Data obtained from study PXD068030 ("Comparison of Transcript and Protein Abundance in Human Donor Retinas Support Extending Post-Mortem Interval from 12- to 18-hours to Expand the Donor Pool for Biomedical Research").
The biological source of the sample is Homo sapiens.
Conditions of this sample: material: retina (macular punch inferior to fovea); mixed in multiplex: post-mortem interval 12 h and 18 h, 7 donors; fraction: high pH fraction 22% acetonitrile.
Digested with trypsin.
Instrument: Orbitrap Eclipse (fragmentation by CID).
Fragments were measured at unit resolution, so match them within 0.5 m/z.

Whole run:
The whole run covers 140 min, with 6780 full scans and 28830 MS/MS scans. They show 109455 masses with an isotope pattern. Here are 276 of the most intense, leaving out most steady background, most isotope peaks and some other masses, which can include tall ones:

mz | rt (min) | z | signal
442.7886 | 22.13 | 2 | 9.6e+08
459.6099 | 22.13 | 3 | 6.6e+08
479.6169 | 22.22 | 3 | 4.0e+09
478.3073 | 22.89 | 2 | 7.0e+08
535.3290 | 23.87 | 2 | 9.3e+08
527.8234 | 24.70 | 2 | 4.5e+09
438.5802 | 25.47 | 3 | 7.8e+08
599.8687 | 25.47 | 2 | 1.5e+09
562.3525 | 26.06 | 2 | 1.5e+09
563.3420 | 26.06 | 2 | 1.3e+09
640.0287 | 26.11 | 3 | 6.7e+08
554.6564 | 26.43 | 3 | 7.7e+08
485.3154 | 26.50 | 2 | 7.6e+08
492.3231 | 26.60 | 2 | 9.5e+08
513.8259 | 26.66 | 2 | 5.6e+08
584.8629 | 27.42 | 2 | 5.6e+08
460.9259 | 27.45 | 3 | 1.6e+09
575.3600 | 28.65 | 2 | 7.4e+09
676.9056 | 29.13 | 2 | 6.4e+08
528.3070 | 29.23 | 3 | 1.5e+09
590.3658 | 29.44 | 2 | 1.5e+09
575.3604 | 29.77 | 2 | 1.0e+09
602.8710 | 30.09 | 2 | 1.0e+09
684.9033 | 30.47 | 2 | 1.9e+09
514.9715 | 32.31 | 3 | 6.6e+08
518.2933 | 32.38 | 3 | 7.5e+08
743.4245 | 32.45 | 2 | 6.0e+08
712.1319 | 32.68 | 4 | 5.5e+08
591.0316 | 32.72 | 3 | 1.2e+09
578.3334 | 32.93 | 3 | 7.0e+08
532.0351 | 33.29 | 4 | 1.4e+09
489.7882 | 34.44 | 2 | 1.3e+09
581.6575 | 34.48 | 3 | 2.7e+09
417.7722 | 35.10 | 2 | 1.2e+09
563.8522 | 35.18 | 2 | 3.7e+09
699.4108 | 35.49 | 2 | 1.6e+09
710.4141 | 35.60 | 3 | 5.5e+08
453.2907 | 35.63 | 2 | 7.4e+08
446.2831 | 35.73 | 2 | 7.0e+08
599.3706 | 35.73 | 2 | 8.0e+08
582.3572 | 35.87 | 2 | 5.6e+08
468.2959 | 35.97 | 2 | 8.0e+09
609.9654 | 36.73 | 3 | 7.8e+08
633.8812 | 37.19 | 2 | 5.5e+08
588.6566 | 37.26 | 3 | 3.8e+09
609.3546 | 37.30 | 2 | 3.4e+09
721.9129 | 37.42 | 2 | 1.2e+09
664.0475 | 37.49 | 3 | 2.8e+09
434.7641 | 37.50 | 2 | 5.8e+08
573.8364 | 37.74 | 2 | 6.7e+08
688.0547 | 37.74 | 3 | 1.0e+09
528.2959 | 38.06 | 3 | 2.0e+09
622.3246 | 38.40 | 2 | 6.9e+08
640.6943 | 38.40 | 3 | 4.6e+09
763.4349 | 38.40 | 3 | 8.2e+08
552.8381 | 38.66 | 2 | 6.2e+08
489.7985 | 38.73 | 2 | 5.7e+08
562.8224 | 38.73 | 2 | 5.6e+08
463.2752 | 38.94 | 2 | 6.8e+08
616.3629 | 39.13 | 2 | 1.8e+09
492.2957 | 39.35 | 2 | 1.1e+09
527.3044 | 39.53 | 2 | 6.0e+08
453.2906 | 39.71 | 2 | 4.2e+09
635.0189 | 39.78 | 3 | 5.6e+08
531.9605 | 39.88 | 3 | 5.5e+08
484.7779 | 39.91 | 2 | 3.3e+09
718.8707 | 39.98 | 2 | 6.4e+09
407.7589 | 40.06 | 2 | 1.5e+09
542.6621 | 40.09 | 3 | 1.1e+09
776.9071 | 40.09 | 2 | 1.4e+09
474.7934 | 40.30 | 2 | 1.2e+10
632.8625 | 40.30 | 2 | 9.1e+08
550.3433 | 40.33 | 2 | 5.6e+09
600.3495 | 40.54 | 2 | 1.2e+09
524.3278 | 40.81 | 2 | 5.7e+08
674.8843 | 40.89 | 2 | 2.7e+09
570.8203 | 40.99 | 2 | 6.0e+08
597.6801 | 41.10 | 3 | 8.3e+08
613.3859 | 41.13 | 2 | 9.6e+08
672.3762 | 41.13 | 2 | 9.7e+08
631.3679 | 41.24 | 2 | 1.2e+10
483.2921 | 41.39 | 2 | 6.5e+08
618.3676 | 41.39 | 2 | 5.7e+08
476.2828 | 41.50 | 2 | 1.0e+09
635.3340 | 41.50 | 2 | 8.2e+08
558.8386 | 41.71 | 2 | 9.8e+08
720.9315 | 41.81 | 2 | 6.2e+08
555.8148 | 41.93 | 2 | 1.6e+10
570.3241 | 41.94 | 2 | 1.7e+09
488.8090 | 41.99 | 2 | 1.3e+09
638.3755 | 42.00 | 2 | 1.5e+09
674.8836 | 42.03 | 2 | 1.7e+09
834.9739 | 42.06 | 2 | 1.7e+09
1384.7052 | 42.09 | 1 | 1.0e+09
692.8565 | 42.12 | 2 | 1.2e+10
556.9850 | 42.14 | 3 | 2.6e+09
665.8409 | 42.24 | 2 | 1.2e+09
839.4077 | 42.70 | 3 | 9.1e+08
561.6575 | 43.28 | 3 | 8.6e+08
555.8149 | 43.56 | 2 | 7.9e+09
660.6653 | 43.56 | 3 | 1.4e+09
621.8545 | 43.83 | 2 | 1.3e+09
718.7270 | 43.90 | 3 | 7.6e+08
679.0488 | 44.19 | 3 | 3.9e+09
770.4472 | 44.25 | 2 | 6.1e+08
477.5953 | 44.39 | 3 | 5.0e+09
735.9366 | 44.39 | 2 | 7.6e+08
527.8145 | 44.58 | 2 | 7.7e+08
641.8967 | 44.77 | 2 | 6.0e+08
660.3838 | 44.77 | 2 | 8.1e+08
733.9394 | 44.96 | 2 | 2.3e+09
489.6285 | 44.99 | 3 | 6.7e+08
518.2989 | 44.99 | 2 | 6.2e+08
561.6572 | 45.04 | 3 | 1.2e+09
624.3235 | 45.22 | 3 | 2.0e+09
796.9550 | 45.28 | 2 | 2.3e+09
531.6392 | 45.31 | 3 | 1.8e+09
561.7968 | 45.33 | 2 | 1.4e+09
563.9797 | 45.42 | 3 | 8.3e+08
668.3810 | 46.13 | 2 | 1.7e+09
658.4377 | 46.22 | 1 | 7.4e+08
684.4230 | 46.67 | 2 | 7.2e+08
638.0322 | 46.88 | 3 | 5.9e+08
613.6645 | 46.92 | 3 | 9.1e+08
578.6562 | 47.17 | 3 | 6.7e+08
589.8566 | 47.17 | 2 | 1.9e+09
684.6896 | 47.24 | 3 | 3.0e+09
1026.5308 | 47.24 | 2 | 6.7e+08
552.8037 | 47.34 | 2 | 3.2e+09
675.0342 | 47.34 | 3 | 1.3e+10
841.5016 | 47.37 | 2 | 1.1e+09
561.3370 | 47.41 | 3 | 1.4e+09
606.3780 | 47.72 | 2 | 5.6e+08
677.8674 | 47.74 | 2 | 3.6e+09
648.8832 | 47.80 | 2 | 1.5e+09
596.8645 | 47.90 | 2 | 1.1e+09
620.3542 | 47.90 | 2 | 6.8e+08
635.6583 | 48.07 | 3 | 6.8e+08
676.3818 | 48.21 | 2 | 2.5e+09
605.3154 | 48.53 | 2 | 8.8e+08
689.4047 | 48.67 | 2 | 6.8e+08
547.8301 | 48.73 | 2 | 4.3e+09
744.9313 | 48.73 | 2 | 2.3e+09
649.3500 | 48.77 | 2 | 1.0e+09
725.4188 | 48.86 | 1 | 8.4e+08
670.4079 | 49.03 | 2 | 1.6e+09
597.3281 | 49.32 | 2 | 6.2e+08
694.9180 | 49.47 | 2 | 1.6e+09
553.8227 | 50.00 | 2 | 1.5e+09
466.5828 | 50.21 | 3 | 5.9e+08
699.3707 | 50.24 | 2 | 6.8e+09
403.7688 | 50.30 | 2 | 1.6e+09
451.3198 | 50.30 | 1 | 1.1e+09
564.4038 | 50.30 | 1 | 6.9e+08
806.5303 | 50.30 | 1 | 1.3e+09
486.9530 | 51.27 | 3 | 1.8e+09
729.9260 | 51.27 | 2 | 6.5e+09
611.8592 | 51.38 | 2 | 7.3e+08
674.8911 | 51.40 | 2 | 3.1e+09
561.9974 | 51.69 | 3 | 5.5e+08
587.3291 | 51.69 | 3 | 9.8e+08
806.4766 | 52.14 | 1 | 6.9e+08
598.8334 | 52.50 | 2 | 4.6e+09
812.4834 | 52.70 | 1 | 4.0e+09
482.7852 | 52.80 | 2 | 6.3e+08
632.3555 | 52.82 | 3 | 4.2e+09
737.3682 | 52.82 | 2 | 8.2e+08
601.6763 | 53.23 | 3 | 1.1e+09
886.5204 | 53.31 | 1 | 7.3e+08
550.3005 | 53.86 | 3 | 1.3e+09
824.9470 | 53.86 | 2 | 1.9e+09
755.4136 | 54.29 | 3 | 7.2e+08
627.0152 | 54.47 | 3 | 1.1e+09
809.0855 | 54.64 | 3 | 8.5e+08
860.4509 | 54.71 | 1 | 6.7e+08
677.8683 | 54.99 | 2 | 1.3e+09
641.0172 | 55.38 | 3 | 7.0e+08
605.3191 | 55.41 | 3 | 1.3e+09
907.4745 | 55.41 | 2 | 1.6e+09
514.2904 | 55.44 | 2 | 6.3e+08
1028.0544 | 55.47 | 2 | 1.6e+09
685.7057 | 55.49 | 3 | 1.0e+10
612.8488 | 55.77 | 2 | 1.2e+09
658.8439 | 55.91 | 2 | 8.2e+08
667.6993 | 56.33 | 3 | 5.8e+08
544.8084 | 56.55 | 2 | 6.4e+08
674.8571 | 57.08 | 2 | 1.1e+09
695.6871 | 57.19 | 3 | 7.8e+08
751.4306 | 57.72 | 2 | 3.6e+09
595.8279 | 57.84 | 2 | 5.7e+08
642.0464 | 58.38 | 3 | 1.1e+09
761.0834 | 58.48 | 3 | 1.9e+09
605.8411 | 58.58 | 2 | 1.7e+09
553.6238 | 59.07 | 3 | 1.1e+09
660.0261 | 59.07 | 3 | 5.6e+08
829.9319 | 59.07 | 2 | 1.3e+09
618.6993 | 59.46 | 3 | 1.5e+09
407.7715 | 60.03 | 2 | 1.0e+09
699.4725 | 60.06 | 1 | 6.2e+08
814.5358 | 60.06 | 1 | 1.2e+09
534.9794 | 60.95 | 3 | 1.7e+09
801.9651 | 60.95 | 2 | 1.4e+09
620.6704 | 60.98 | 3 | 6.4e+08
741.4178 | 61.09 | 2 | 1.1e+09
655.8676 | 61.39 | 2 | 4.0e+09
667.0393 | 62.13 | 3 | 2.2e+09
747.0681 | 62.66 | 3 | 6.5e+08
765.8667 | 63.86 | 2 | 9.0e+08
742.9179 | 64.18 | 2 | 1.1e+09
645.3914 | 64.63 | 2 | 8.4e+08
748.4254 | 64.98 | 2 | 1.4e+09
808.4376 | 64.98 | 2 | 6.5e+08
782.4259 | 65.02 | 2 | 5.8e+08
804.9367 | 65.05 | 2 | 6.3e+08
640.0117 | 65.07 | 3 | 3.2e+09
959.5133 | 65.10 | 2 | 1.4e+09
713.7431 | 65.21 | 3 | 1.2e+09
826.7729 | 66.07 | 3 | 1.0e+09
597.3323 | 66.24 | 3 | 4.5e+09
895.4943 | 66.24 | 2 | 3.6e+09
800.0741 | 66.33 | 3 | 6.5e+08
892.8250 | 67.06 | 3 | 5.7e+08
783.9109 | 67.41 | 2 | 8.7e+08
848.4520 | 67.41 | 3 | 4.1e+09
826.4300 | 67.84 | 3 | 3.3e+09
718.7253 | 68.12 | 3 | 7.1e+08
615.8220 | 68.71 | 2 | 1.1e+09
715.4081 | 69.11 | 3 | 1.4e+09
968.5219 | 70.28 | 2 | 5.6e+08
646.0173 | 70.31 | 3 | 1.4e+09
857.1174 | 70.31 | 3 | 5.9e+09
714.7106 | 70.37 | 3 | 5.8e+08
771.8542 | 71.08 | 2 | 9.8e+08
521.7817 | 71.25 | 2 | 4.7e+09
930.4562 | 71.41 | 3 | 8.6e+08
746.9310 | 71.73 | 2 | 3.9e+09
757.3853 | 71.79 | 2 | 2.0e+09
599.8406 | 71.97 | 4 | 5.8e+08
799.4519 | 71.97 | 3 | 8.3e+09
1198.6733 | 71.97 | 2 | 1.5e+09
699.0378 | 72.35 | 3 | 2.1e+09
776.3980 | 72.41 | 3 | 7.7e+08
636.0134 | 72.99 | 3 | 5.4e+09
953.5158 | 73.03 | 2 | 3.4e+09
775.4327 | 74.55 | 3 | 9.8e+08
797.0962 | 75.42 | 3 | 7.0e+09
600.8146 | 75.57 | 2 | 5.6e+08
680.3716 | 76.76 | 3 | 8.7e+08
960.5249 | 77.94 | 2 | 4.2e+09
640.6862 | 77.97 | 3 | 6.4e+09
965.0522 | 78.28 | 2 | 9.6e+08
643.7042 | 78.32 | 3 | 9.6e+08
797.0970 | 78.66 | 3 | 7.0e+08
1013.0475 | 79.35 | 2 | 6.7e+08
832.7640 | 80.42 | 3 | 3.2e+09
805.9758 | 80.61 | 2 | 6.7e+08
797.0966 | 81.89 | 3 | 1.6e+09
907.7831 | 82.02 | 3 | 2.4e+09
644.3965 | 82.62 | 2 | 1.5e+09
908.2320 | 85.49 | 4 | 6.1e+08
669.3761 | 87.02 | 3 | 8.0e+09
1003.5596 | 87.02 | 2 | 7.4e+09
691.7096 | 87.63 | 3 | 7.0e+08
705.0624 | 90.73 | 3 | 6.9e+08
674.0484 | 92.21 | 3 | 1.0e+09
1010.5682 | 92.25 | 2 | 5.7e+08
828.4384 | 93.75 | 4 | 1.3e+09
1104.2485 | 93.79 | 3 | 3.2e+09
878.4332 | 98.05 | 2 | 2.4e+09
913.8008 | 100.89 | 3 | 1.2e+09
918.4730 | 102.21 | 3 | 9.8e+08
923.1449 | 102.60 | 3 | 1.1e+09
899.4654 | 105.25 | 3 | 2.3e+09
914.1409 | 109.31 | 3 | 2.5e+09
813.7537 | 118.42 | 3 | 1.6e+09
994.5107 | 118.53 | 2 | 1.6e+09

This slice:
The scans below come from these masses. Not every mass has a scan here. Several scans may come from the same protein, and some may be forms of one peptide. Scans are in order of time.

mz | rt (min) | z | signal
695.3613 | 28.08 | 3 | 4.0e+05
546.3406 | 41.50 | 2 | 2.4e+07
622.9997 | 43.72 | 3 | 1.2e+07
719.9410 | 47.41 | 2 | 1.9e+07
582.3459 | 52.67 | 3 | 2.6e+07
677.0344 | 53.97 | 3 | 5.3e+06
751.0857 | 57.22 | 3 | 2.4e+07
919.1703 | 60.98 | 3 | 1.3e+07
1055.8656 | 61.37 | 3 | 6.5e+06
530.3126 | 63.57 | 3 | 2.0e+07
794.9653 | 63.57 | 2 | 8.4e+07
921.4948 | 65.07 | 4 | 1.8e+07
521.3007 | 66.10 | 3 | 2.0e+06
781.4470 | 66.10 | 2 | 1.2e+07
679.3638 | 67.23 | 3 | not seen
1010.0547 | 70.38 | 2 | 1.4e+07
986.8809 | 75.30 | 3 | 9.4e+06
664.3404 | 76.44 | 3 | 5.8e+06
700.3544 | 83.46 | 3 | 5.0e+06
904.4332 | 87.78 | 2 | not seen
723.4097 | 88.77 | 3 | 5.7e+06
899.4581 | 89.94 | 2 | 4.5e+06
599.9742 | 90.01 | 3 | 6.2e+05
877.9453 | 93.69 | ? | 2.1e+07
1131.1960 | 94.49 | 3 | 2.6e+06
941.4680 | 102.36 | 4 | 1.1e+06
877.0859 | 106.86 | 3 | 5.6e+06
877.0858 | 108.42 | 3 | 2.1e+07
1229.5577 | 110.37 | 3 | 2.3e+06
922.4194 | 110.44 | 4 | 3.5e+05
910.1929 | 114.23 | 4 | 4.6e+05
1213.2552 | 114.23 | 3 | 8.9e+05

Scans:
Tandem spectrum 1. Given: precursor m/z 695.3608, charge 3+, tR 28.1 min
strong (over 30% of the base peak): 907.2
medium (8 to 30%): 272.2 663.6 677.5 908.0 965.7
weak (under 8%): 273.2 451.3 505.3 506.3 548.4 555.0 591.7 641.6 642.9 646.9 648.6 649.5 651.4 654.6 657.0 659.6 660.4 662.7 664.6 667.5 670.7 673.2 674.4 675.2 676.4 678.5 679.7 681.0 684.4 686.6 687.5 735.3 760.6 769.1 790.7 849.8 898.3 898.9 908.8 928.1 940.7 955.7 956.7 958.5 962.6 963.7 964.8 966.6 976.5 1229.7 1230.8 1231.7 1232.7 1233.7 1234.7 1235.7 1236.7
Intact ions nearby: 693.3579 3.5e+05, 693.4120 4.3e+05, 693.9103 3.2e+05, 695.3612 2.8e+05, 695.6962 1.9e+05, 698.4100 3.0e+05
Fragment ions: y2 at 272.2; b11^2 at 849.8; b12^2 at 907.2
First choice: [TMTpro]-K[TMTpro]GQEMNATGGDDPR - 0.90
From: E3 ubiquitin-protein ligase parkin (PRKN, O60260)

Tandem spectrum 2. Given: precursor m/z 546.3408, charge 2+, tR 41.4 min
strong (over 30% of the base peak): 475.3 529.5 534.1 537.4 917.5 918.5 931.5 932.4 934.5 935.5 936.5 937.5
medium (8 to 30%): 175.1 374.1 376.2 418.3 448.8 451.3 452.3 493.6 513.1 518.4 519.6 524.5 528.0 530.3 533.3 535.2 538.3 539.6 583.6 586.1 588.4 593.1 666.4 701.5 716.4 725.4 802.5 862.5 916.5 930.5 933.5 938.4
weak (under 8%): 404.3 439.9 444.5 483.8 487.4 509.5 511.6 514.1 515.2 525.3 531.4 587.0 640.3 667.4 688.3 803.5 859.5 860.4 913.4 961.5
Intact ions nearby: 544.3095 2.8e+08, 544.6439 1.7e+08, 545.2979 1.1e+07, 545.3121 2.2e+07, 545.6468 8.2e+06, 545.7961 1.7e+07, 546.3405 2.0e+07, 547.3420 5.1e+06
Fragment ions: y1 at 175.1; y6 at 716.4; b1 at 376.2; b2 at 475.3; b3 at 588.4; b4 at 701.5; b5 at 802.5; b6 at 917.5; y3-NH3 at 374.1; y4-NH3 at 487.4; prec-H2O^2 at 537.4; b5 iso1 at 803.5; b6 iso1 at 918.5
First choice: [TMTpro]-AVLITDR - 0.95
From: Rab proteins geranylgeranyltransferase component A 1 (CHM, P24386)

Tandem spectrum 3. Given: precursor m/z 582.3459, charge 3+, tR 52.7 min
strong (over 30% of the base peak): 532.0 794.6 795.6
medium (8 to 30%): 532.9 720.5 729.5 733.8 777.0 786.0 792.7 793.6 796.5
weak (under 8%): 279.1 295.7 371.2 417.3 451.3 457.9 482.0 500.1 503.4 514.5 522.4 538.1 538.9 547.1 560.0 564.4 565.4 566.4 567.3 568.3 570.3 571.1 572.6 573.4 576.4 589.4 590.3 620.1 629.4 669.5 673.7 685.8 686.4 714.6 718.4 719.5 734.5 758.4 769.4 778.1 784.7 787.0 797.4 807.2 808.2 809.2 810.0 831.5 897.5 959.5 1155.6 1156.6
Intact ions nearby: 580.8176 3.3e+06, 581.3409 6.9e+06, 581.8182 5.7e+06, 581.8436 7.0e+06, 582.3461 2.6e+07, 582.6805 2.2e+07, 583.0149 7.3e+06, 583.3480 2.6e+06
Fragment ions: y5 at 589.4; y6 at 718.4; y7 at 831.5; y8 at 959.5; y10 at 1155.6; b6^2 at 514.5; b8^2 at 629.4; b10^2 at 729.5; b11^2 at 786.0; b2-NH3 at 573.4; b10-H2O^2 at 720.5; b11-H2O^2 at 777.0; y6 iso1 at 719.5
First choice: [TMTpro]-REPVQLETLSIR - 0.99
From: Small nuclear ribonucleoprotein Sm D1 (SNRPD1, P62314)

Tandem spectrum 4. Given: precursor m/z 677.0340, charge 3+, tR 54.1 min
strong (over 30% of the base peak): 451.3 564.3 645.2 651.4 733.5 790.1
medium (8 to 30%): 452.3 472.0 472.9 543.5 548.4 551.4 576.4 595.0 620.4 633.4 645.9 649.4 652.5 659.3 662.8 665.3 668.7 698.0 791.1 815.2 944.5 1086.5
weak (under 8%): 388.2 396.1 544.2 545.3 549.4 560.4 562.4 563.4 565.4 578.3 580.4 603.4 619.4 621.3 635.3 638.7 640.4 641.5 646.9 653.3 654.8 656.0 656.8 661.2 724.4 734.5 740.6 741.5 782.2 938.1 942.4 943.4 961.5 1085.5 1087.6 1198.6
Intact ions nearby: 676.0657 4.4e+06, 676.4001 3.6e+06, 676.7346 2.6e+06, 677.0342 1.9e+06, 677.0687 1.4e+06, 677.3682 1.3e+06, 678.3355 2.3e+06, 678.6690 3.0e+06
Fragment ions: y1 at 451.3; y2 at 564.3; y3 at 635.3; b6 at 961.5; b8^2 at 560.4; b9^2 at 640.4; b10^2 at 698.0; b11^2 at 733.5; b12^2 at 790.1; b8-H2O^2 at 551.4; y1 iso1 at 452.3; y2 iso1 at 565.4
First choice: [TMTpro]-TGQELQSAC[Carbamidomethyl]DALK[TMTpro] - 0.90
From: Golgin subfamily B member 1 (GOLGB1, Q14789)

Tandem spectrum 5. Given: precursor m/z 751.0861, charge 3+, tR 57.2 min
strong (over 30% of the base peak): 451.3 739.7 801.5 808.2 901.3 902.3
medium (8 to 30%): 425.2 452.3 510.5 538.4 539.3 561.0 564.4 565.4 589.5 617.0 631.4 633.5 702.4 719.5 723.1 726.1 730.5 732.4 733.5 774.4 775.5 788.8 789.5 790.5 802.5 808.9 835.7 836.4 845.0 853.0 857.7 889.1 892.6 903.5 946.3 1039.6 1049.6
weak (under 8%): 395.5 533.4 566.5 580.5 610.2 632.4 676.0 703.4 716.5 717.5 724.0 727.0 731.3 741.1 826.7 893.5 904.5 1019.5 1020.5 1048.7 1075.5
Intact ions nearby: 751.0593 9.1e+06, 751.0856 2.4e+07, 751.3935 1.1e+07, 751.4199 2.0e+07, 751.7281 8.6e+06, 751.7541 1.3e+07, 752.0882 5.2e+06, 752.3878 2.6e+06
Fragment ions: y1 at 451.3; y2 at 564.4; y5 at 789.5; y5^2 at 395.5; y7 at 1019.5; y8^2 at 561.0; y9^2 at 589.5; y12^2 at 726.1; y13^2 at 775.5; b3 at 631.4; b4 at 702.4; b5 at 801.5; b10^2 at 617.0; b16^2 at 901.3; y9-H2O^2 at 580.5; y4 or b12^2 at 732.4; y1 iso1 at 452.3; b3 iso1 at 632.4; b4 iso1 at 703.4; y5 iso1 at 790.5
First choice: [TMTpro]-QVVAVTGDGTN[Deamidated]DGPALK[TMTpro] - 0.45; alternatively [TMTpro]-Q[Deamidated]VVAVTGDGTNDGPALK[TMTpro] - 0.35; alternatively anything else - 0.20
Too few site-determining ions to place the modification firmly.
From: Plasma membrane calcium-transporting ATPase 4 (ATP2B4, P23634) (or a close relative), if the peptide is right

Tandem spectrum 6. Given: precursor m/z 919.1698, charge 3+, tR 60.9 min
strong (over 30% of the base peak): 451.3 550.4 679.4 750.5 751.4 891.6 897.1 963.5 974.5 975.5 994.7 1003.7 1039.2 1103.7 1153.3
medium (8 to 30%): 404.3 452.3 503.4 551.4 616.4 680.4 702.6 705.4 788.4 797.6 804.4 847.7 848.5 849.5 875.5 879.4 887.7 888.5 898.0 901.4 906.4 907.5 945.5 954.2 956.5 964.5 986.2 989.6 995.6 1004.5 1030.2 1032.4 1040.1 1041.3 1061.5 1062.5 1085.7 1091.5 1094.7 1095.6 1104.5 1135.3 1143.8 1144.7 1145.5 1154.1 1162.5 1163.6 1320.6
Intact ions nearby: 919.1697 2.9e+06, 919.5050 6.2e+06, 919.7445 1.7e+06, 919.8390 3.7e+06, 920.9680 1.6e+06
Fragment ions: y1 at 451.3; y2 at 550.4; y3 at 679.4; y4 at 750.5; y5 at 849.5; y6 at 906.4; y7 at 963.5; y8 at 1091.5; y13^2 at 797.6; y15^2 at 891.6; b1 at 404.3; b2 at 503.4; b3 at 616.4; b5 at 788.4; b6 at 875.5; b7 at 974.5; b8 at 1061.5; b9 at 1162.5; b15^2 at 897.1; b17^2 at 954.2; b18^2 at 1003.7; b19^2 at 1039.2; b20^2 at 1103.7; b21^2 at 1153.3; b7-H2O at 956.5; b12-H2O^2 at 702.6; b18-H2O^2 at 994.7; b19-H2O^2 at 1030.2; b20-H2O^2 at 1094.7; y1 iso1 at 452.3; y2 iso1 at 551.4; y3 iso1 at 680.4; y4 iso1 at 751.4; y7 iso1 at 964.5; b7 iso1 at 975.5; b8 iso1 at 1062.5; b9 iso1 at 1163.6
First choice: [TMTpro]-VVLGDSVSTGTTDQQGGVAEVK[TMTpro] - 0.99
From: Guided entry of tail-anchored proteins factor CAMLG (CAMLG, P49069)

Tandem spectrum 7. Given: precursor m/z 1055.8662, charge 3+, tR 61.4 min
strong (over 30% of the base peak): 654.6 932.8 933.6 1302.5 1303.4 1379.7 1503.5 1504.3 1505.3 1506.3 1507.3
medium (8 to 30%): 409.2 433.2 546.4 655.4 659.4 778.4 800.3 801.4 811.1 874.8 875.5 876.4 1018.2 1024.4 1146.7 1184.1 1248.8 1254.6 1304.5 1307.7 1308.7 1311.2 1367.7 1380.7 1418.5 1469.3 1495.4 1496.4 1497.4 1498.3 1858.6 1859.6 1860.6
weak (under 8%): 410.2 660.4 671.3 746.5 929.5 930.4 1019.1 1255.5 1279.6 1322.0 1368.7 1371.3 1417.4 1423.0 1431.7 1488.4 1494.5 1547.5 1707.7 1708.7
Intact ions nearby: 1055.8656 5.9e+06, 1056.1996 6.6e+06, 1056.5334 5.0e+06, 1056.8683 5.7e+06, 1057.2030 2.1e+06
Fragment ions: y3 at 409.2; y5 at 671.3; y6 at 800.3; y7 at 929.5; y11 at 1302.5; y12 at 1417.4; y16 at 1858.6; y19^2 at 1254.6; b1 at 433.2; b2 at 546.4; b3 at 659.4; b5 at 875.5; b6 at 1307.7; b6^2 at 654.6; b11^2 at 932.8; b13^2 at 1018.2; b18^2 at 1322.0; b20^2 at 1423.0; b21^2 at 1496.4; y3 iso1 at 410.2; b3 iso1 at 660.4; b5 iso1 at 876.4; b6 iso1 at 1308.7
First choice: [TMTpro]-QLISEK[TMTpro]PSQEDGNTTEEFDSFR - 0.99
From: Guided entry of tail-anchored proteins factor CAMLG (CAMLG, P49069)

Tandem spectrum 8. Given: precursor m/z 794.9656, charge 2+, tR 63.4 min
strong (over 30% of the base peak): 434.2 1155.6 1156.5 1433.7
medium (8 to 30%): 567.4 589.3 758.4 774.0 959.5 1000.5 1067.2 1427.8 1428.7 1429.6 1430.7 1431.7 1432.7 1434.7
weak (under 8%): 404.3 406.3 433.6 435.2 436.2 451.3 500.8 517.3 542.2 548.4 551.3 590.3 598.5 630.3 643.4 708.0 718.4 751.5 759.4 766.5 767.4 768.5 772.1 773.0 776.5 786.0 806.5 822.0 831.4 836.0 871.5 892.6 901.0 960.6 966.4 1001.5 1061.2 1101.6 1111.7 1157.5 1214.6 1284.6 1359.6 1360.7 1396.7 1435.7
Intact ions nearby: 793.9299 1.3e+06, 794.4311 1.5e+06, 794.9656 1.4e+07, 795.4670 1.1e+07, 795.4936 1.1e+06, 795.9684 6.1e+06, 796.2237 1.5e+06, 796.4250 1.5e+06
Compared with scan 3, the neutral mass is about 156.10 Da lighter. Shared peaks include scan 3's y5, y6, y7, y8 and y10.
Fragment ions: y5 at 589.3; y6 at 718.4; y7 at 831.4; y8 at 959.5; y10 at 1155.6; b1 at 434.2; b3 at 630.3; b4 at 758.4; b5 at 871.5; b6 at 1000.5; b7 at 1101.6; b8 at 1214.6; b9-NH3 at 1284.6; b10-H2O at 1396.7; a1 at 406.3; prec-H2O^2 at 786.0; b1 iso1 at 435.2; y5 iso1 at 590.3; b4 iso1 at 759.4; y8 iso1 at 960.6; b6 iso1 at 1001.5; y10 iso1 at 1156.5
First choice: [TMTpro]-EPVQLETLSIR - 0.99
From: Small nuclear ribonucleoprotein Sm D1 (SNRPD1, P62314)

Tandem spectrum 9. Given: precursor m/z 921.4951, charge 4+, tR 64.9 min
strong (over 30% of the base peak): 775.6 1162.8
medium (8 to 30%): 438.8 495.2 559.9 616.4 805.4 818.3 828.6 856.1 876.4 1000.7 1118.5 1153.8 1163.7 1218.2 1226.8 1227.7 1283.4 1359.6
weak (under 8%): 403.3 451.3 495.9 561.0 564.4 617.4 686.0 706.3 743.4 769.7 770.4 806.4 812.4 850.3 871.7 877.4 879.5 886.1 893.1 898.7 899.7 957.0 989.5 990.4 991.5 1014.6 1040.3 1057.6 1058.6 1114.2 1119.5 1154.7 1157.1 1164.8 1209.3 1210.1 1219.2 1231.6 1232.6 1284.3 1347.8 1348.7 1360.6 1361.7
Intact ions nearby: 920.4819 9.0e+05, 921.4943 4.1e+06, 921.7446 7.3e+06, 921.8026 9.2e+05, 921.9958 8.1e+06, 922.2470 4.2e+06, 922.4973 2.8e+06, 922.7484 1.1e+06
Fragment ions: y1 at 451.3; y6^2 at 686.0; y9^2 at 828.6; y11^2 at 957.0; y12^2 at 1000.7; y13^2 at 1057.6; y14^2 at 1114.2; y15^2 at 1162.8; y15^3 at 775.6; y16^2 at 1226.8; y16^3 at 818.3; y17^2 at 1283.4; y17^3 at 856.1; y18^2 at 1347.8; b4 at 706.3; b5 at 805.4; b6 at 876.4; b6^2 at 438.8; b7 at 989.5; b8 at 1118.5; b8^2 at 559.9; b9 at 1231.6; b9^2 at 616.4; b10 at 1359.6; b14^2 at 886.1; b16^2 at 1014.6; b19^2 at 1157.1; y15-H2O^2 at 1153.8; b5 iso1 at 806.4; b6 iso1 at 877.4; b7 iso1 at 990.4; b8 iso1 at 1119.5; b9 iso1 at 1232.6; b10 iso1 at 1360.6
First choice: [TMTpro]-TQDGVALEIQPLNSQEGIDNEEK[TMTpro]DK[TMTpro] - 0.99
From: Plasma membrane calcium-transporting ATPase 4 (ATP2B4, P23634)

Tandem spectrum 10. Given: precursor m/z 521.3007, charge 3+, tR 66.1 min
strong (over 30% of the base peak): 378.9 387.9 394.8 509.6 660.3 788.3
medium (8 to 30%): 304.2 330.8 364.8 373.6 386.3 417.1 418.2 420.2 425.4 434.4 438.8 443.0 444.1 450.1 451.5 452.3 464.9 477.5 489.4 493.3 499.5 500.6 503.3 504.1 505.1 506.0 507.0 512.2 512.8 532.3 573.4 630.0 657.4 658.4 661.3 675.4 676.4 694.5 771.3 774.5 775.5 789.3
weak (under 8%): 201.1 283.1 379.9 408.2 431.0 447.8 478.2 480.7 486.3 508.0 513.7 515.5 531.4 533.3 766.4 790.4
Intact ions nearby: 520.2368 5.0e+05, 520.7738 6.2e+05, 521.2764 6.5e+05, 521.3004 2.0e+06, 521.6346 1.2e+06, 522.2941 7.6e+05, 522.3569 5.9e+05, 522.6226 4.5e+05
Fragment ions: y2 at 304.2; y3 at 417.1; y4 at 532.3; y5 at 660.3; y5^2 at 330.8; y6 at 788.3; y6^2 at 394.8; b2 at 531.4; b4 at 675.4; b5 at 774.5; b5^2 at 387.9; b9^2 at 630.0; b10^2 at 694.5; b4-H2O at 657.4; b5-H2O^2 at 378.9; y4 iso1 at 533.3; b4-H2O iso1 at 658.4; y5 iso1 at 661.3; b4 iso1 at 676.4; b5 iso1 at 775.5; y6 iso1 at 789.3
First choice: [TMTpro]-LLGSVQQDLER - 0.99
From: Pre-B-cell leukemia transcription factor-interacting protein 1 (PBXIP1, Q96AQ6)

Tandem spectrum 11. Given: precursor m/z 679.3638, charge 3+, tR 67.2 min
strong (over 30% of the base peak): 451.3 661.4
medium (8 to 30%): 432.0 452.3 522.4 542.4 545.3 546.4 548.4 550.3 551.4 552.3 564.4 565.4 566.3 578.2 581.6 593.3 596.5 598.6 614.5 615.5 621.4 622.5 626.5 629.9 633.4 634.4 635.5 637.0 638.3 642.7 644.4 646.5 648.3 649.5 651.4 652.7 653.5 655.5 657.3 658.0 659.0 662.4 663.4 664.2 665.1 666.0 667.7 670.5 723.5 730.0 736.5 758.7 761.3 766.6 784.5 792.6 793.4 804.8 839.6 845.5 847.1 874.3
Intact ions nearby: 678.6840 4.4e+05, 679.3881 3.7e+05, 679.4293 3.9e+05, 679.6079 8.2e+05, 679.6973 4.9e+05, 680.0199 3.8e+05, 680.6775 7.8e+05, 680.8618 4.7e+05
Fragment ions: y5 at 633.4; y6 at 761.3; y7 at 874.3; b2 at 566.3; b3-H2O at 661.4; a3 at 651.4; b3-H2O iso1 at 662.4
First choice: [TMTpro]-M[Oxidation]NLLNQQIQEELSR - 0.98
From: Golgin subfamily B member 1 (GOLGB1, Q14789)

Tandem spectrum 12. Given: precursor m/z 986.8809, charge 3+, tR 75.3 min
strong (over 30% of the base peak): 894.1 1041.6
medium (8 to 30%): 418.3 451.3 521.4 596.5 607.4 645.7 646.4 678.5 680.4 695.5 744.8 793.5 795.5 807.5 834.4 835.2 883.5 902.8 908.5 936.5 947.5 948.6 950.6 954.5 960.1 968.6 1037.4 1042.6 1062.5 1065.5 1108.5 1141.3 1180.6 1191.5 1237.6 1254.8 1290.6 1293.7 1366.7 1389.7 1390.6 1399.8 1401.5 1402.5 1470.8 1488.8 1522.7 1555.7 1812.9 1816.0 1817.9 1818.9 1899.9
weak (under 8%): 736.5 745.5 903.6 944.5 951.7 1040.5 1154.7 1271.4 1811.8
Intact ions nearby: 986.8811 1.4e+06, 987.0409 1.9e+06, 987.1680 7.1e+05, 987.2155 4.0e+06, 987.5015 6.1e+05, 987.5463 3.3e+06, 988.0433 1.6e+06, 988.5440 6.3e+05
Fragment ions: y1 at 451.3; y3 at 678.5; y4 at 807.5; y5 at 944.5; y6 at 1041.6; y6^2 at 521.4; y7 at 1154.7; y10 at 1470.8; y20^2 at 1271.4; b1 at 418.3; b5 at 834.4; b6 at 947.5; b7 at 1062.5; b8 at 1191.5; b9 at 1290.6; b10 at 1389.7; b10^2 at 695.5; b11 at 1488.8; b11^2 at 744.8; b12^2 at 795.5; b14^2 at 902.8; b18^2 at 1141.3; b20^2 at 1254.8; y8-H2O at 1237.6; b14-H2O^2 at 894.1; b15-H2O^2 at 950.6; b6 iso1 at 948.6; y6 iso1 at 1042.6; b10 iso1 at 1390.6
First choice: [TMTpro]-IEESAIDEVVVTNTIPHEVQK[TMTpro] - 0.99
From: Phosphoribosyl pyrophosphate synthase-associated protein 2 (PRPSAP2, O60256)

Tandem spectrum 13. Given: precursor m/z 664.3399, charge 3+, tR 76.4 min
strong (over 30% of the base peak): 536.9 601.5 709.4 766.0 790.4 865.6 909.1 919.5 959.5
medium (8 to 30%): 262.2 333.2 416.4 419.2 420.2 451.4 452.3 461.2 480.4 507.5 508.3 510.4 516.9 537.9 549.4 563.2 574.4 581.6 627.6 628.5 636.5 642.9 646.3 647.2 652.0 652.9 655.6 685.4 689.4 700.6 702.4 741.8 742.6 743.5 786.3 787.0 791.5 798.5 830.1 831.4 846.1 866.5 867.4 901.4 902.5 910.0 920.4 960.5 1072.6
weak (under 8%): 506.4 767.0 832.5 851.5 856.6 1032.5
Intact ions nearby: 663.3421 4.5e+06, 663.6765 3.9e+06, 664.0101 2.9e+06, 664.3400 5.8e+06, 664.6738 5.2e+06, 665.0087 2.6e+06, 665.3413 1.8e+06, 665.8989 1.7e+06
Fragment ions: y2 at 262.2; y3 at 333.2; y4 at 461.2; y5 at 574.4; y6 at 689.4; y7 at 790.4; y8 at 919.5; y9 at 1032.5; y9^2 at 516.9; b3 at 702.4; b4 at 831.4; b5 at 959.5; b6 at 1072.6; b6^2 at 536.9; b7^2 at 601.5; b8^2 at 652.0; b9^2 at 709.4; b10^2 at 766.0; b11^2 at 830.1; b12^2 at 865.6; b13^2 at 909.1; b8-H2O^2 at 642.9; b12-H2O^2 at 856.6; y7 iso1 at 791.5; b4 iso1 at 832.5; y8 iso1 at 920.4; b5 iso1 at 960.5
First choice: [TMTpro]-FSYEQLETDLQASR - 0.99
From: Golgin subfamily B member 1 (GOLGB1, Q14789)

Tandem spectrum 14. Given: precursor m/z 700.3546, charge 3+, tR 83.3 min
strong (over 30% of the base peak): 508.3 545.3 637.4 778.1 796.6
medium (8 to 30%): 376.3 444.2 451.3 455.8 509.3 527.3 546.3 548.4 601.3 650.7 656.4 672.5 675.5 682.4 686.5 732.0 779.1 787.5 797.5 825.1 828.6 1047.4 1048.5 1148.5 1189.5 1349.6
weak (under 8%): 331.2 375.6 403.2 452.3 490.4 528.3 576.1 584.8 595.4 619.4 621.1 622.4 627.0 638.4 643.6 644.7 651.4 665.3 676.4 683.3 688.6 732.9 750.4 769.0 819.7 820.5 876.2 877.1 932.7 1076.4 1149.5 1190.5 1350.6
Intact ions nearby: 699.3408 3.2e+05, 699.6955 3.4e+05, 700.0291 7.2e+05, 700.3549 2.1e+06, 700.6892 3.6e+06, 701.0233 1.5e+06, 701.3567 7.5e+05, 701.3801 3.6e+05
Fragment ions: y1 at 451.3; y2 at 508.3; y3 at 637.4; y4 at 750.4; y5^2 at 455.8; y8^2 at 643.6; y11^2 at 778.1; y12^2 at 828.6; b3 at 331.2; b4 at 444.2; b5 at 545.3; b10 at 1076.4; b11 at 1189.5; b11^2 at 595.4; b12 at 1349.6; b12^2 at 675.5; b13^2 at 732.0; b14^2 at 796.6; b15^2 at 825.1; y2-H2O at 490.4; y3-H2O at 619.4; y11-H2O^2 at 769.0; b5-H2O at 527.3; b14-H2O^2 at 787.5; y1 iso1 at 452.3; y2 iso1 at 509.3; b5-H2O iso1 at 528.3; b5 iso1 at 546.3; y3 iso1 at 638.4; b11 iso1 at 1190.5; b12 iso1 at 1350.6
First choice: C[Carbamidomethyl]GILTPGDDFLC[Carbamidomethyl]LEGK[TMTpro] - 0.99
From: Plasma membrane calcium-transporting ATPase 4 (ATP2B4, P23634)

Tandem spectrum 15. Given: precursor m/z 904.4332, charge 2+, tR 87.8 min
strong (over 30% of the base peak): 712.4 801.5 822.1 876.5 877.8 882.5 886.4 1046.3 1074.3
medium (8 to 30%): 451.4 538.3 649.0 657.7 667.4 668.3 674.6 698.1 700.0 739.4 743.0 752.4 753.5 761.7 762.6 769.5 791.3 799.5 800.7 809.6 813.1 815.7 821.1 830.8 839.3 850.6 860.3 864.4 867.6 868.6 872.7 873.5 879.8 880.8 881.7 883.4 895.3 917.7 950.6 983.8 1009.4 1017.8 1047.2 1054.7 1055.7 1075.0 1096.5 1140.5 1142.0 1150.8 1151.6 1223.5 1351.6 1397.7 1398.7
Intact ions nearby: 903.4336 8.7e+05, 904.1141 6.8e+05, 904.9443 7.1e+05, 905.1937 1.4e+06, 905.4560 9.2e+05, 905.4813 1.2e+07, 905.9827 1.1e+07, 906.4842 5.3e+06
Fragment ions: y6 at 668.3; y7 at 799.5; y10 at 1096.5; b3 at 712.4; b4 at 809.6; b7 at 1140.5; b9 at 1397.7; b9 iso1 at 1398.7
First choice: [TMTpro]-FMEPVTMQESGTF - 0.50; alternatively anything else - 0.50
From: Plexin-B2 (PLXNB2, O15031), if the peptide is right

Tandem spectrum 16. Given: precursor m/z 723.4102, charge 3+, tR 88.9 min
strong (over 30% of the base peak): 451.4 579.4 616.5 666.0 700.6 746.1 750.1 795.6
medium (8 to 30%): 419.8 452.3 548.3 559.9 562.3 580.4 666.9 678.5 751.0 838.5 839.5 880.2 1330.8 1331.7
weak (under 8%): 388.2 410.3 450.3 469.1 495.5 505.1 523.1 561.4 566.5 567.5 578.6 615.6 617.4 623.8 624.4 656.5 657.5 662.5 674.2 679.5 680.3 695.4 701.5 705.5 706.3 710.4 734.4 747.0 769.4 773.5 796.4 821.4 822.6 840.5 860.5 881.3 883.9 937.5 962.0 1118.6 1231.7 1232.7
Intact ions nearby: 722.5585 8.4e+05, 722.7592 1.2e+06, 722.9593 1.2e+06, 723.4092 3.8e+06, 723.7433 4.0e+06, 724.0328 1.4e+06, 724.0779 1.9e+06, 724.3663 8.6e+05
Fragment ions: y1 at 451.4; y2 at 579.4; y3 at 678.5; y4 at 838.5; y4^2 at 419.8; y5 at 937.5; b5 at 860.5; b7 at 1118.6; b7^2 at 559.9; b8 at 1231.7; b8^2 at 616.5; b9 at 1330.8; b9^2 at 666.0; b10^2 at 746.1; b11^2 at 795.6; y2-H2O at 561.4; y2-NH3 at 562.3; y1 iso1 at 452.3; y2 iso1 at 580.4; y3 iso1 at 679.5; y4 iso1 at 839.5; b8 iso1 at 1232.7; b9 iso1 at 1331.7
First choice: [TMTpro]-IAELEEELVC[Carbamidomethyl]VQK[TMTpro] - 0.99
From: Golgin subfamily B member 1 (GOLGB1, Q14789)

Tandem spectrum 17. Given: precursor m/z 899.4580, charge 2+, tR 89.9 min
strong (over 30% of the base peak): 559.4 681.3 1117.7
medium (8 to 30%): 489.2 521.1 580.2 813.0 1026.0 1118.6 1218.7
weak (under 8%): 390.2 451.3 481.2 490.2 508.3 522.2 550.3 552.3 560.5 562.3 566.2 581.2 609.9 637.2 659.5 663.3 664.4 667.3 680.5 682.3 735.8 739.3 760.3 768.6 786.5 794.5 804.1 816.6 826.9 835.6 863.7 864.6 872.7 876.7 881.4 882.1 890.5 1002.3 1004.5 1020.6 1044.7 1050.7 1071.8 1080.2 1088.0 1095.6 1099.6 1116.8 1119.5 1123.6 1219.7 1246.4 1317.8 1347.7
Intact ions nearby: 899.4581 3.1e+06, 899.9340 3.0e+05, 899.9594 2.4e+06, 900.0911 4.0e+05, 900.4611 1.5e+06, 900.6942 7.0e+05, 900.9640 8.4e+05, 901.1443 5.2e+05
Fragment ions: y1 at 451.3; y2 at 552.3; y4 at 794.5; y6 at 1020.6; y7 at 1117.7; y7^2 at 559.4; y8 at 1218.7; y8^2 at 609.9; y9 at 1317.8; y9^2 at 659.5; y11^2 at 813.0; b3 at 481.2; b4 at 580.2; b5 at 681.3; b8 at 1004.5; b5-H2O at 663.3; b6-H2O at 760.3; b4 iso1 at 581.2; b5 iso1 at 682.3; y7 iso1 at 1118.6; y8 iso1 at 1219.7
First choice: [Acetyl]-MFC[Carbamidomethyl]VTPPELETK[TMTpro] - 0.99
From: Phosphoribosyl pyrophosphate synthase-associated protein 2 (PRPSAP2, O60256)

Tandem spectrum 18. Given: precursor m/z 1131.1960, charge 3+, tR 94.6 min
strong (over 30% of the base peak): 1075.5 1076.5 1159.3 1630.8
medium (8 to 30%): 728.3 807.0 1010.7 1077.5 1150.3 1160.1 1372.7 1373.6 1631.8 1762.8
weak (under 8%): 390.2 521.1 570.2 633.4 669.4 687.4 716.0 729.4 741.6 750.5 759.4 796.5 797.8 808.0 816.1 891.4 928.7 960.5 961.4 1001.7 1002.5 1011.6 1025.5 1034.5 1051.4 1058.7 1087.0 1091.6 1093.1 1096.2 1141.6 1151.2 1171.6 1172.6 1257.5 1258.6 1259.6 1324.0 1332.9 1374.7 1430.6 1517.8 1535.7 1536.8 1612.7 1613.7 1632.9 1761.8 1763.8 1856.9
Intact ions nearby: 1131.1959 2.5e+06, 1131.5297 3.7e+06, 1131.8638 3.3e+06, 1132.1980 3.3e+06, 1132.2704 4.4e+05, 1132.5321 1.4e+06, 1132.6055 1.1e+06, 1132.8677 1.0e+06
Fragment ions: y7 at 728.3; y8 at 891.4; y10 at 1075.5; y13 at 1372.7; y14 at 1535.7; y16 at 1761.8; b3 at 633.4; b4 at 796.5; b6 at 1025.5; b7 at 1172.6; b8 at 1259.6; b10 at 1430.6; b11 at 1517.8; b12 at 1630.8; b14 at 1856.9; b15^2 at 1010.7; b18^2 at 1159.3; y9-H2O at 960.5; y12-H2O at 1257.5; b12-H2O at 1612.7; b12-H2O^2 at 807.0; b18-H2O^2 at 1150.3; y7 iso1 at 729.4; y10 iso1 at 1076.5; y13 iso1 at 1373.6; b12 iso1 at 1631.8; y16 iso1 at 1762.8
First choice: [TMTpro]-EAQYNN[Deamidated]FSGNSLPEYPTVPSYPGSGQWP - 0.45; alternatively [TMTpro]-EAQYN[Deamidated]NFSGNSLPEYPTVPSYPGSGQWP - 0.40; alternatively anything else - 0.15
Too few site-determining ions to place the modification firmly.
From: Secretory carrier-associated membrane protein 4 (SCAMP4, Q969E2)

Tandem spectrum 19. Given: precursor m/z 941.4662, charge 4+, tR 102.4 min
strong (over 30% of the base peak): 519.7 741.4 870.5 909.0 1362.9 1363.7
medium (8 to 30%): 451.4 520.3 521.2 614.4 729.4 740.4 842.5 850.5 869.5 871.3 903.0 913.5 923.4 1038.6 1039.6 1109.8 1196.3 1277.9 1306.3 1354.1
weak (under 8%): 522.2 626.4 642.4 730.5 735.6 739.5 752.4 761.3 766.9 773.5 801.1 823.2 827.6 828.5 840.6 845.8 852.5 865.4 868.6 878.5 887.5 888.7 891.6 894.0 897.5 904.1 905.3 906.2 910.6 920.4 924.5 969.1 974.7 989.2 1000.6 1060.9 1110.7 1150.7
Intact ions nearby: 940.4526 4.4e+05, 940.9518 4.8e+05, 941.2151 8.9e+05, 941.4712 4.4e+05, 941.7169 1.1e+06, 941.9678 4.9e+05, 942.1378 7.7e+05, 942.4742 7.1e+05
Fragment ions: y1 at 451.4; y2 at 614.4; y3 at 729.4; y4 at 842.5; y6 at 1038.6; y6^2 at 519.7; y11^2 at 773.5; y17^3 at 740.4; y20^3 at 870.5; b5 at 910.6; b19^2 at 1277.9; b20^2 at 1306.3; b21^2 at 1362.9; b21-NH3^2 or b21-H2O^2 at 1354.1; y3 iso1 at 730.5; y6 iso1 at 1039.6
First choice: [TMTpro]-EFTDLMIEMEDQTN[Deamidated]DVHEAGIPVLDYK[TMTpro] as its M+1 isotope - 0.80; alternatively [TMTpro]-EFTDLMIEMEDQ[Deamidated]TNDVHEAGIPVLDYK[TMTpro] as its M+1 isotope - 0.10
From: Plexin-B2 (PLXNB2, O15031)

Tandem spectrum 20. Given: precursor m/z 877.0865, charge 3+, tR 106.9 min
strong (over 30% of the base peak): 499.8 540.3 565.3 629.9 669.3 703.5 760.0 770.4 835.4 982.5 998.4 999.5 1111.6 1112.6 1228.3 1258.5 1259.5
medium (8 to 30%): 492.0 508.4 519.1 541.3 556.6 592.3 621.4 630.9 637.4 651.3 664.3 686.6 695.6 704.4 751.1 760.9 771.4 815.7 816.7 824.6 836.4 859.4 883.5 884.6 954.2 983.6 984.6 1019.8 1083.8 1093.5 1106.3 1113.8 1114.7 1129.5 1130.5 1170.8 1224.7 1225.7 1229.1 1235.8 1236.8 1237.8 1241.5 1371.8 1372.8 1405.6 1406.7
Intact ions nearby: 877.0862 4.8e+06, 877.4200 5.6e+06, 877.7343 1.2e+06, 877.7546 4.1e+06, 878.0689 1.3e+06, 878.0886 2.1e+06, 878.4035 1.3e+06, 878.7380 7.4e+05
Fragment ions: y4 at 540.3; y5 at 669.3; y6 at 770.4; y7 at 883.5; y8 at 982.5; y8^2 at 492.0; y9 at 1111.6; y9^2 at 556.6; y10 at 1224.7; y11 at 1371.8; y11^2 at 686.6; y13^2 at 816.7; y16^2 at 1019.8; b3 at 592.3; b5 at 835.4; b6 at 998.4; b7 at 1129.5; b8 at 1258.5; b8^2 at 629.9; b9 at 1405.6; b9^2 at 703.5; b10^2 at 760.0; b11^2 at 824.6; b17^2 at 1170.8; b18^2 at 1228.3; y5-H2O at 651.3; b8-NH3 at 1241.5; y12^2 or b10-H2O^2 at 751.1; y4 iso1 at 541.3; y6 iso1 at 771.4; b5 iso1 at 836.4; y8 iso1 at 983.6; b6 iso1 at 999.5; y9 iso1 at 1112.6; b7 iso1 at 1130.5; y10 iso1 at 1225.7; b8 iso1 at 1259.5; y11 iso1 at 1372.8; b9 iso1 at 1406.7
First choice: [TMTpro]-N[Deamidated]GDENYMEFLEVLTEHLDR - 0.85; alternatively anything else - 0.15
From: Solute carrier family 12 member 5 (SLC12A5, Q9H2X9)

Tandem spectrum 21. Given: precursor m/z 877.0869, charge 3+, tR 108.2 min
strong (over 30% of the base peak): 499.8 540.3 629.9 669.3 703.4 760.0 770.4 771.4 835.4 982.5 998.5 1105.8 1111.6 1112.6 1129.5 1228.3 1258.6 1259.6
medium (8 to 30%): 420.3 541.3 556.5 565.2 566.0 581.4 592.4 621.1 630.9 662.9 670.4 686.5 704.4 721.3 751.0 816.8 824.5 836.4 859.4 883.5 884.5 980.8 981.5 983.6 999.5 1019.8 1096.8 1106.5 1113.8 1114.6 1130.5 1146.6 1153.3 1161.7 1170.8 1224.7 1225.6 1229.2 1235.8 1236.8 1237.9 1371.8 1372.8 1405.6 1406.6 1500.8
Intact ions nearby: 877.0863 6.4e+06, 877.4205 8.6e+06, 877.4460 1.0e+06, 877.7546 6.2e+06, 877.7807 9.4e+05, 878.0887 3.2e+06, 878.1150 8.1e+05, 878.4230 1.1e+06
Same precursor as scan 20. Recurring here: that scan's y8, y9, y9^2, y10, y11, y11^2, y13^2 and y16^2.
Fragment ions: y4 at 540.3; y5 at 669.3; y6 at 770.4; y7 at 883.5; y8 at 982.5; y9 at 1111.6; y9^2 at 556.5; y10 at 1224.7; y11 at 1371.8; y11^2 at 686.5; y12 at 1500.8; y13^2 at 816.8; y16^2 at 1019.8; y18^2 at 1105.8; b1 at 420.3; b3 at 592.4; b4 at 721.3; b5 at 835.4; b6 at 998.5; b6^2 at 499.8; b7 at 1129.5; b8 at 1258.6; b8^2 at 629.9; b9 at 1405.6; b9^2 at 703.4; b10^2 at 760.0; b11^2 at 824.5; b17^2 at 1170.8; b18^2 at 1228.3; b17-H2O^2 at 1161.7; y12^2 or b10-H2O^2 at 751.0; y4 iso1 at 541.3; y5 iso1 at 670.4; y6 iso1 at 771.4; b5 iso1 at 836.4; y8 iso1 at 983.6; b6 iso1 at 999.5; y9 iso1 at 1112.6; b7 iso1 at 1130.5; y10 iso1 at 1225.6; b8 iso1 at 1259.6; y11 iso1 at 1372.8; b9 iso1 at 1406.6
First choice: [TMTpro]-N[Deamidated]GDENYMEFLEVLTEHLDR - 0.95
From: Solute carrier family 12 member 5 (SLC12A5, Q9H2X9)

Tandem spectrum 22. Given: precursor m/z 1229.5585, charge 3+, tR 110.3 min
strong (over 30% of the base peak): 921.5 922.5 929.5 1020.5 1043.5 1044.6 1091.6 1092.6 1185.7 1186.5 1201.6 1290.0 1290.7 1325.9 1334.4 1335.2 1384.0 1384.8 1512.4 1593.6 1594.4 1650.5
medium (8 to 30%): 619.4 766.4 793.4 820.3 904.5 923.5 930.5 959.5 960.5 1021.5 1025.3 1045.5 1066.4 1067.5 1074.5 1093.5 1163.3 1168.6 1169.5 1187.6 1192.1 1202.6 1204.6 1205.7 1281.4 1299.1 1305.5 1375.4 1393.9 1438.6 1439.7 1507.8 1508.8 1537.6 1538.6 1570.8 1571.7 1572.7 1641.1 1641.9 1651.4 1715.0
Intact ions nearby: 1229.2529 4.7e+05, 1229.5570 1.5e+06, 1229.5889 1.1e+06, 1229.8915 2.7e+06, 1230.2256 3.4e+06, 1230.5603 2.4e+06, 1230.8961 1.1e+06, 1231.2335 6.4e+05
Fragment ions: y6 at 793.4; y7 at 921.5; y8 at 1020.5; y9 at 1091.6; y10 at 1204.6; y11 at 1305.5; y13 at 1507.8; b3 at 619.4; b4 at 766.4; b5 at 929.5; b6 at 1043.5; b10 at 1570.8; b14^2 at 1025.3; b20^2 at 1334.4; b21^2 at 1384.0; b24^2 at 1593.6; y7-NH3 at 904.5; y9-NH3 at 1074.5; b22-H2O^2 at 1438.6; y7 iso1 at 922.5; b5 iso1 at 930.5; y8 iso1 at 1021.5; b6 iso1 at 1044.6; y9 iso1 at 1092.6; y13 iso1 at 1508.8; b10 iso1 at 1571.7
First choice: [TMTpro]-AQDFYNWPDESFDEMDSTLAVQQYIQQN - 0.90
From: MOB-like protein phocein (MOB4, Q9Y3A3)

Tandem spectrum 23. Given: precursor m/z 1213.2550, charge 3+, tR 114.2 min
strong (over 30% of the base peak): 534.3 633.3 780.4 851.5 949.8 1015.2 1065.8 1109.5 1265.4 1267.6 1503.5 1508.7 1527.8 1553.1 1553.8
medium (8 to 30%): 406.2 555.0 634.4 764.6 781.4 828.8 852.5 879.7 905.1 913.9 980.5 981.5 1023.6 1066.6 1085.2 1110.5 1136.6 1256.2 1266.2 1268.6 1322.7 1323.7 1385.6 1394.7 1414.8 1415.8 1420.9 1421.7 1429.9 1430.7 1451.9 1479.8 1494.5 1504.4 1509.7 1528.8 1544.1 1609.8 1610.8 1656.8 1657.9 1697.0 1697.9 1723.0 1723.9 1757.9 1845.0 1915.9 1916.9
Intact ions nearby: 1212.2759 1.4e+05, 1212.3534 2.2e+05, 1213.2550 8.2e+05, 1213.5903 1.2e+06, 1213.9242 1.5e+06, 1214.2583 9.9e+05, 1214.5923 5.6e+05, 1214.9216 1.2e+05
Fragment ions: y3 at 406.2; y4 at 534.3; y5 at 633.3; y7 at 851.5; y8 at 980.5; y9 at 1109.5; y11 at 1322.7; y13 at 1508.7; y14 at 1609.8; y15 at 1723.0; b6 at 1023.6; b7 at 1136.6; b8 at 1267.6; b9 at 1414.8; b10 at 1527.8; b10^2 at 764.6; b11 at 1656.8; b12 at 1757.9; b12^2 at 879.7; b13 at 1845.0; b14 at 1915.9; b15^2 at 1015.2; b16^2 at 1065.8; b20^2 at 1265.4; b24^2 at 1503.5; b25^2 at 1553.1; b27^2 at 1697.0; b14-H2O^2 at 949.8; b17-H2O^2 at 1085.2; b20-H2O^2 at 1256.2; y6 or b4 at 780.4; b23-H2O^2 or y25-H2O^2 at 1420.9; y25^2 or b23^2 at 1429.9; y26^2 or b24-H2O^2 at 1494.5; y7 iso1 at 852.5; y8 iso1 at 981.5; y9 iso1 at 1110.5; b8 iso1 at 1268.6; y11 iso1 at 1323.7; b9 iso1 at 1415.8; y13 iso1 at 1509.7; b10 iso1 at 1528.8; y14 iso1 at 1610.8; b11 iso1 at 1657.9; y15 iso1 at 1723.9; b14 iso1 at 1916.9
First choice: [TMTpro]-FAQENELMFLETSALTGENVEEAFVQC[Carbamidomethyl]AR - 0.99
From: Ras-related protein Rab-4A (RAB4A, P20338)

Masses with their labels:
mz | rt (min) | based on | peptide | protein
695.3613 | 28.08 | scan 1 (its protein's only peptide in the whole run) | [TMTpro]-K[TMTpro]GQEMNATGGDDPR | PRKN (rests on one peptide)
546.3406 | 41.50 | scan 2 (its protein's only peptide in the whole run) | [TMTpro]-AVLITDR | CHM (rests on one peptide)
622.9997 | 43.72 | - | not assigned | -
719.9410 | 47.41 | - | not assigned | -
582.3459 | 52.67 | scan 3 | [TMTpro]-REPVQLETLSIR | SNRPD1
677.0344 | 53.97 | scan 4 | [TMTpro]-TGQELQSAC[Carbamidomethyl]DALK[TMTpro] | GOLGB1
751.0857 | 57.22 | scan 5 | [TMTpro]-QVVAVTGDGTN[Deamidated]DGPALK[TMTpro] (only a guess) | ATP2B4 (or a close relative), if the peptide is right
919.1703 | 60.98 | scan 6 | [TMTpro]-VVLGDSVSTGTTDQQGGVAEVK[TMTpro] | CAMLG
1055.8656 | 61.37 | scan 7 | [TMTpro]-QLISEK[TMTpro]PSQEDGNTTEEFDSFR | CAMLG
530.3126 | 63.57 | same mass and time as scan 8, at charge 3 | [TMTpro]-EPVQLETLSIR | SNRPD1
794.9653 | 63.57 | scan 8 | [TMTpro]-EPVQLETLSIR | SNRPD1
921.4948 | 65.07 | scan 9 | [TMTpro]-TQDGVALEIQPLNSQEGIDNEEK[TMTpro]DK[TMTpro] | ATP2B4
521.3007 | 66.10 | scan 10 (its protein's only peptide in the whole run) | [TMTpro]-LLGSVQQDLER | PBXIP1 (rests on one peptide)
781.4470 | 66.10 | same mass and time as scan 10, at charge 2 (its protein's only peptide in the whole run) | [TMTpro]-LLGSVQQDLER | PBXIP1 (rests on one peptide)
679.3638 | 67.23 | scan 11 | [TMTpro]-M[Oxidation]NLLNQQIQEELSR | GOLGB1
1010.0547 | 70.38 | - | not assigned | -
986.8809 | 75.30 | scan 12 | [TMTpro]-IEESAIDEVVVTNTIPHEVQK[TMTpro] | PRPSAP2
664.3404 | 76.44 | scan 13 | [TMTpro]-FSYEQLETDLQASR | GOLGB1
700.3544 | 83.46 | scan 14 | C[Carbamidomethyl]GILTPGDDFLC[Carbamidomethyl]LEGK[TMTpro] | ATP2B4
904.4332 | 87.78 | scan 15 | [TMTpro]-FMEPVTMQESGTF (uncertain) | PLXNB2, if the peptide is right
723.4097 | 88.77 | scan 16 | [TMTpro]-IAELEEELVC[Carbamidomethyl]VQK[TMTpro] | GOLGB1
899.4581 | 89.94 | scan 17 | [Acetyl]-MFC[Carbamidomethyl]VTPPELETK[TMTpro] | PRPSAP2
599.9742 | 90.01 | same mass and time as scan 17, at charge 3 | [Acetyl]-MFC[Carbamidomethyl]VTPPELETK[TMTpro] | PRPSAP2
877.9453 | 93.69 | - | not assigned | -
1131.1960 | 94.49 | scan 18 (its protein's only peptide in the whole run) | [TMTpro]-EAQYNN[Deamidated]FSGNSLPEYPTVPSYPGSGQWP (site uncertain) | SCAMP4 (rests on one peptide)
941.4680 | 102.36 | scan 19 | [TMTpro]-EFTDLMIEMEDQTN[Deamidated]DVHEAGIPVLDYK[TMTpro] as its M+1 isotope (uncertain) | PLXNB2
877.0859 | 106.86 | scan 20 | [TMTpro]-N[Deamidated]GDENYMEFLEVLTEHLDR | SLC12A5
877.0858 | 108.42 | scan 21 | [TMTpro]-N[Deamidated]GDENYMEFLEVLTEHLDR | SLC12A5
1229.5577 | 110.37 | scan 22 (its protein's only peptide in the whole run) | [TMTpro]-AQDFYNWPDESFDEMDSTLAVQQYIQQN | MOB4 (rests on one peptide)
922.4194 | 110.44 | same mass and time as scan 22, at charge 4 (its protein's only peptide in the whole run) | [TMTpro]-AQDFYNWPDESFDEMDSTLAVQQYIQQN | MOB4 (rests on one peptide)
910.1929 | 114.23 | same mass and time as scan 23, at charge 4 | [TMTpro]-FAQENELMFLETSALTGENVEEAFVQC[Carbamidomethyl]AR | RAB4A
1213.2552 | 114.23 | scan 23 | [TMTpro]-FAQENELMFLETSALTGENVEEAFVQC[Carbamidomethyl]AR | RAB4A

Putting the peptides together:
- Scans 3 and 8: 2 peptides of Small nuclear ribonucleoprotein Sm D1 (SNRPD1, P62314). These scans cover residues 50-61 of its 119 residues.
- Scans 4, 11, 13 and 16: 4 peptides of Golgin subfamily B member 1 (GOLGB1, Q14789). These scans cover residues 387-399, 1894-1907, 2354-2367 and 2655-2667 of its 3259 residues.
- Scans 6 and 7: 2 peptides of Guided entry of tail-anchored proteins factor CAMLG (CAMLG, P49069). These scans cover residues 85-106 and 168-189 of its 296 residues.
- Scans 9 and 14: 2 peptides of Plasma membrane calcium-transporting ATPase 4 (ATP2B4, P23634). These scans cover residues 315-339 and 710-725 of its 1241 residues. Scan 5 may belong here too.
- Scans 12 and 17: 2 peptides of Phosphoribosyl pyrophosphate synthase-associated protein 2 (PRPSAP2, O60256). These scans cover residues 1-12 and 310-330 of its 369 residues.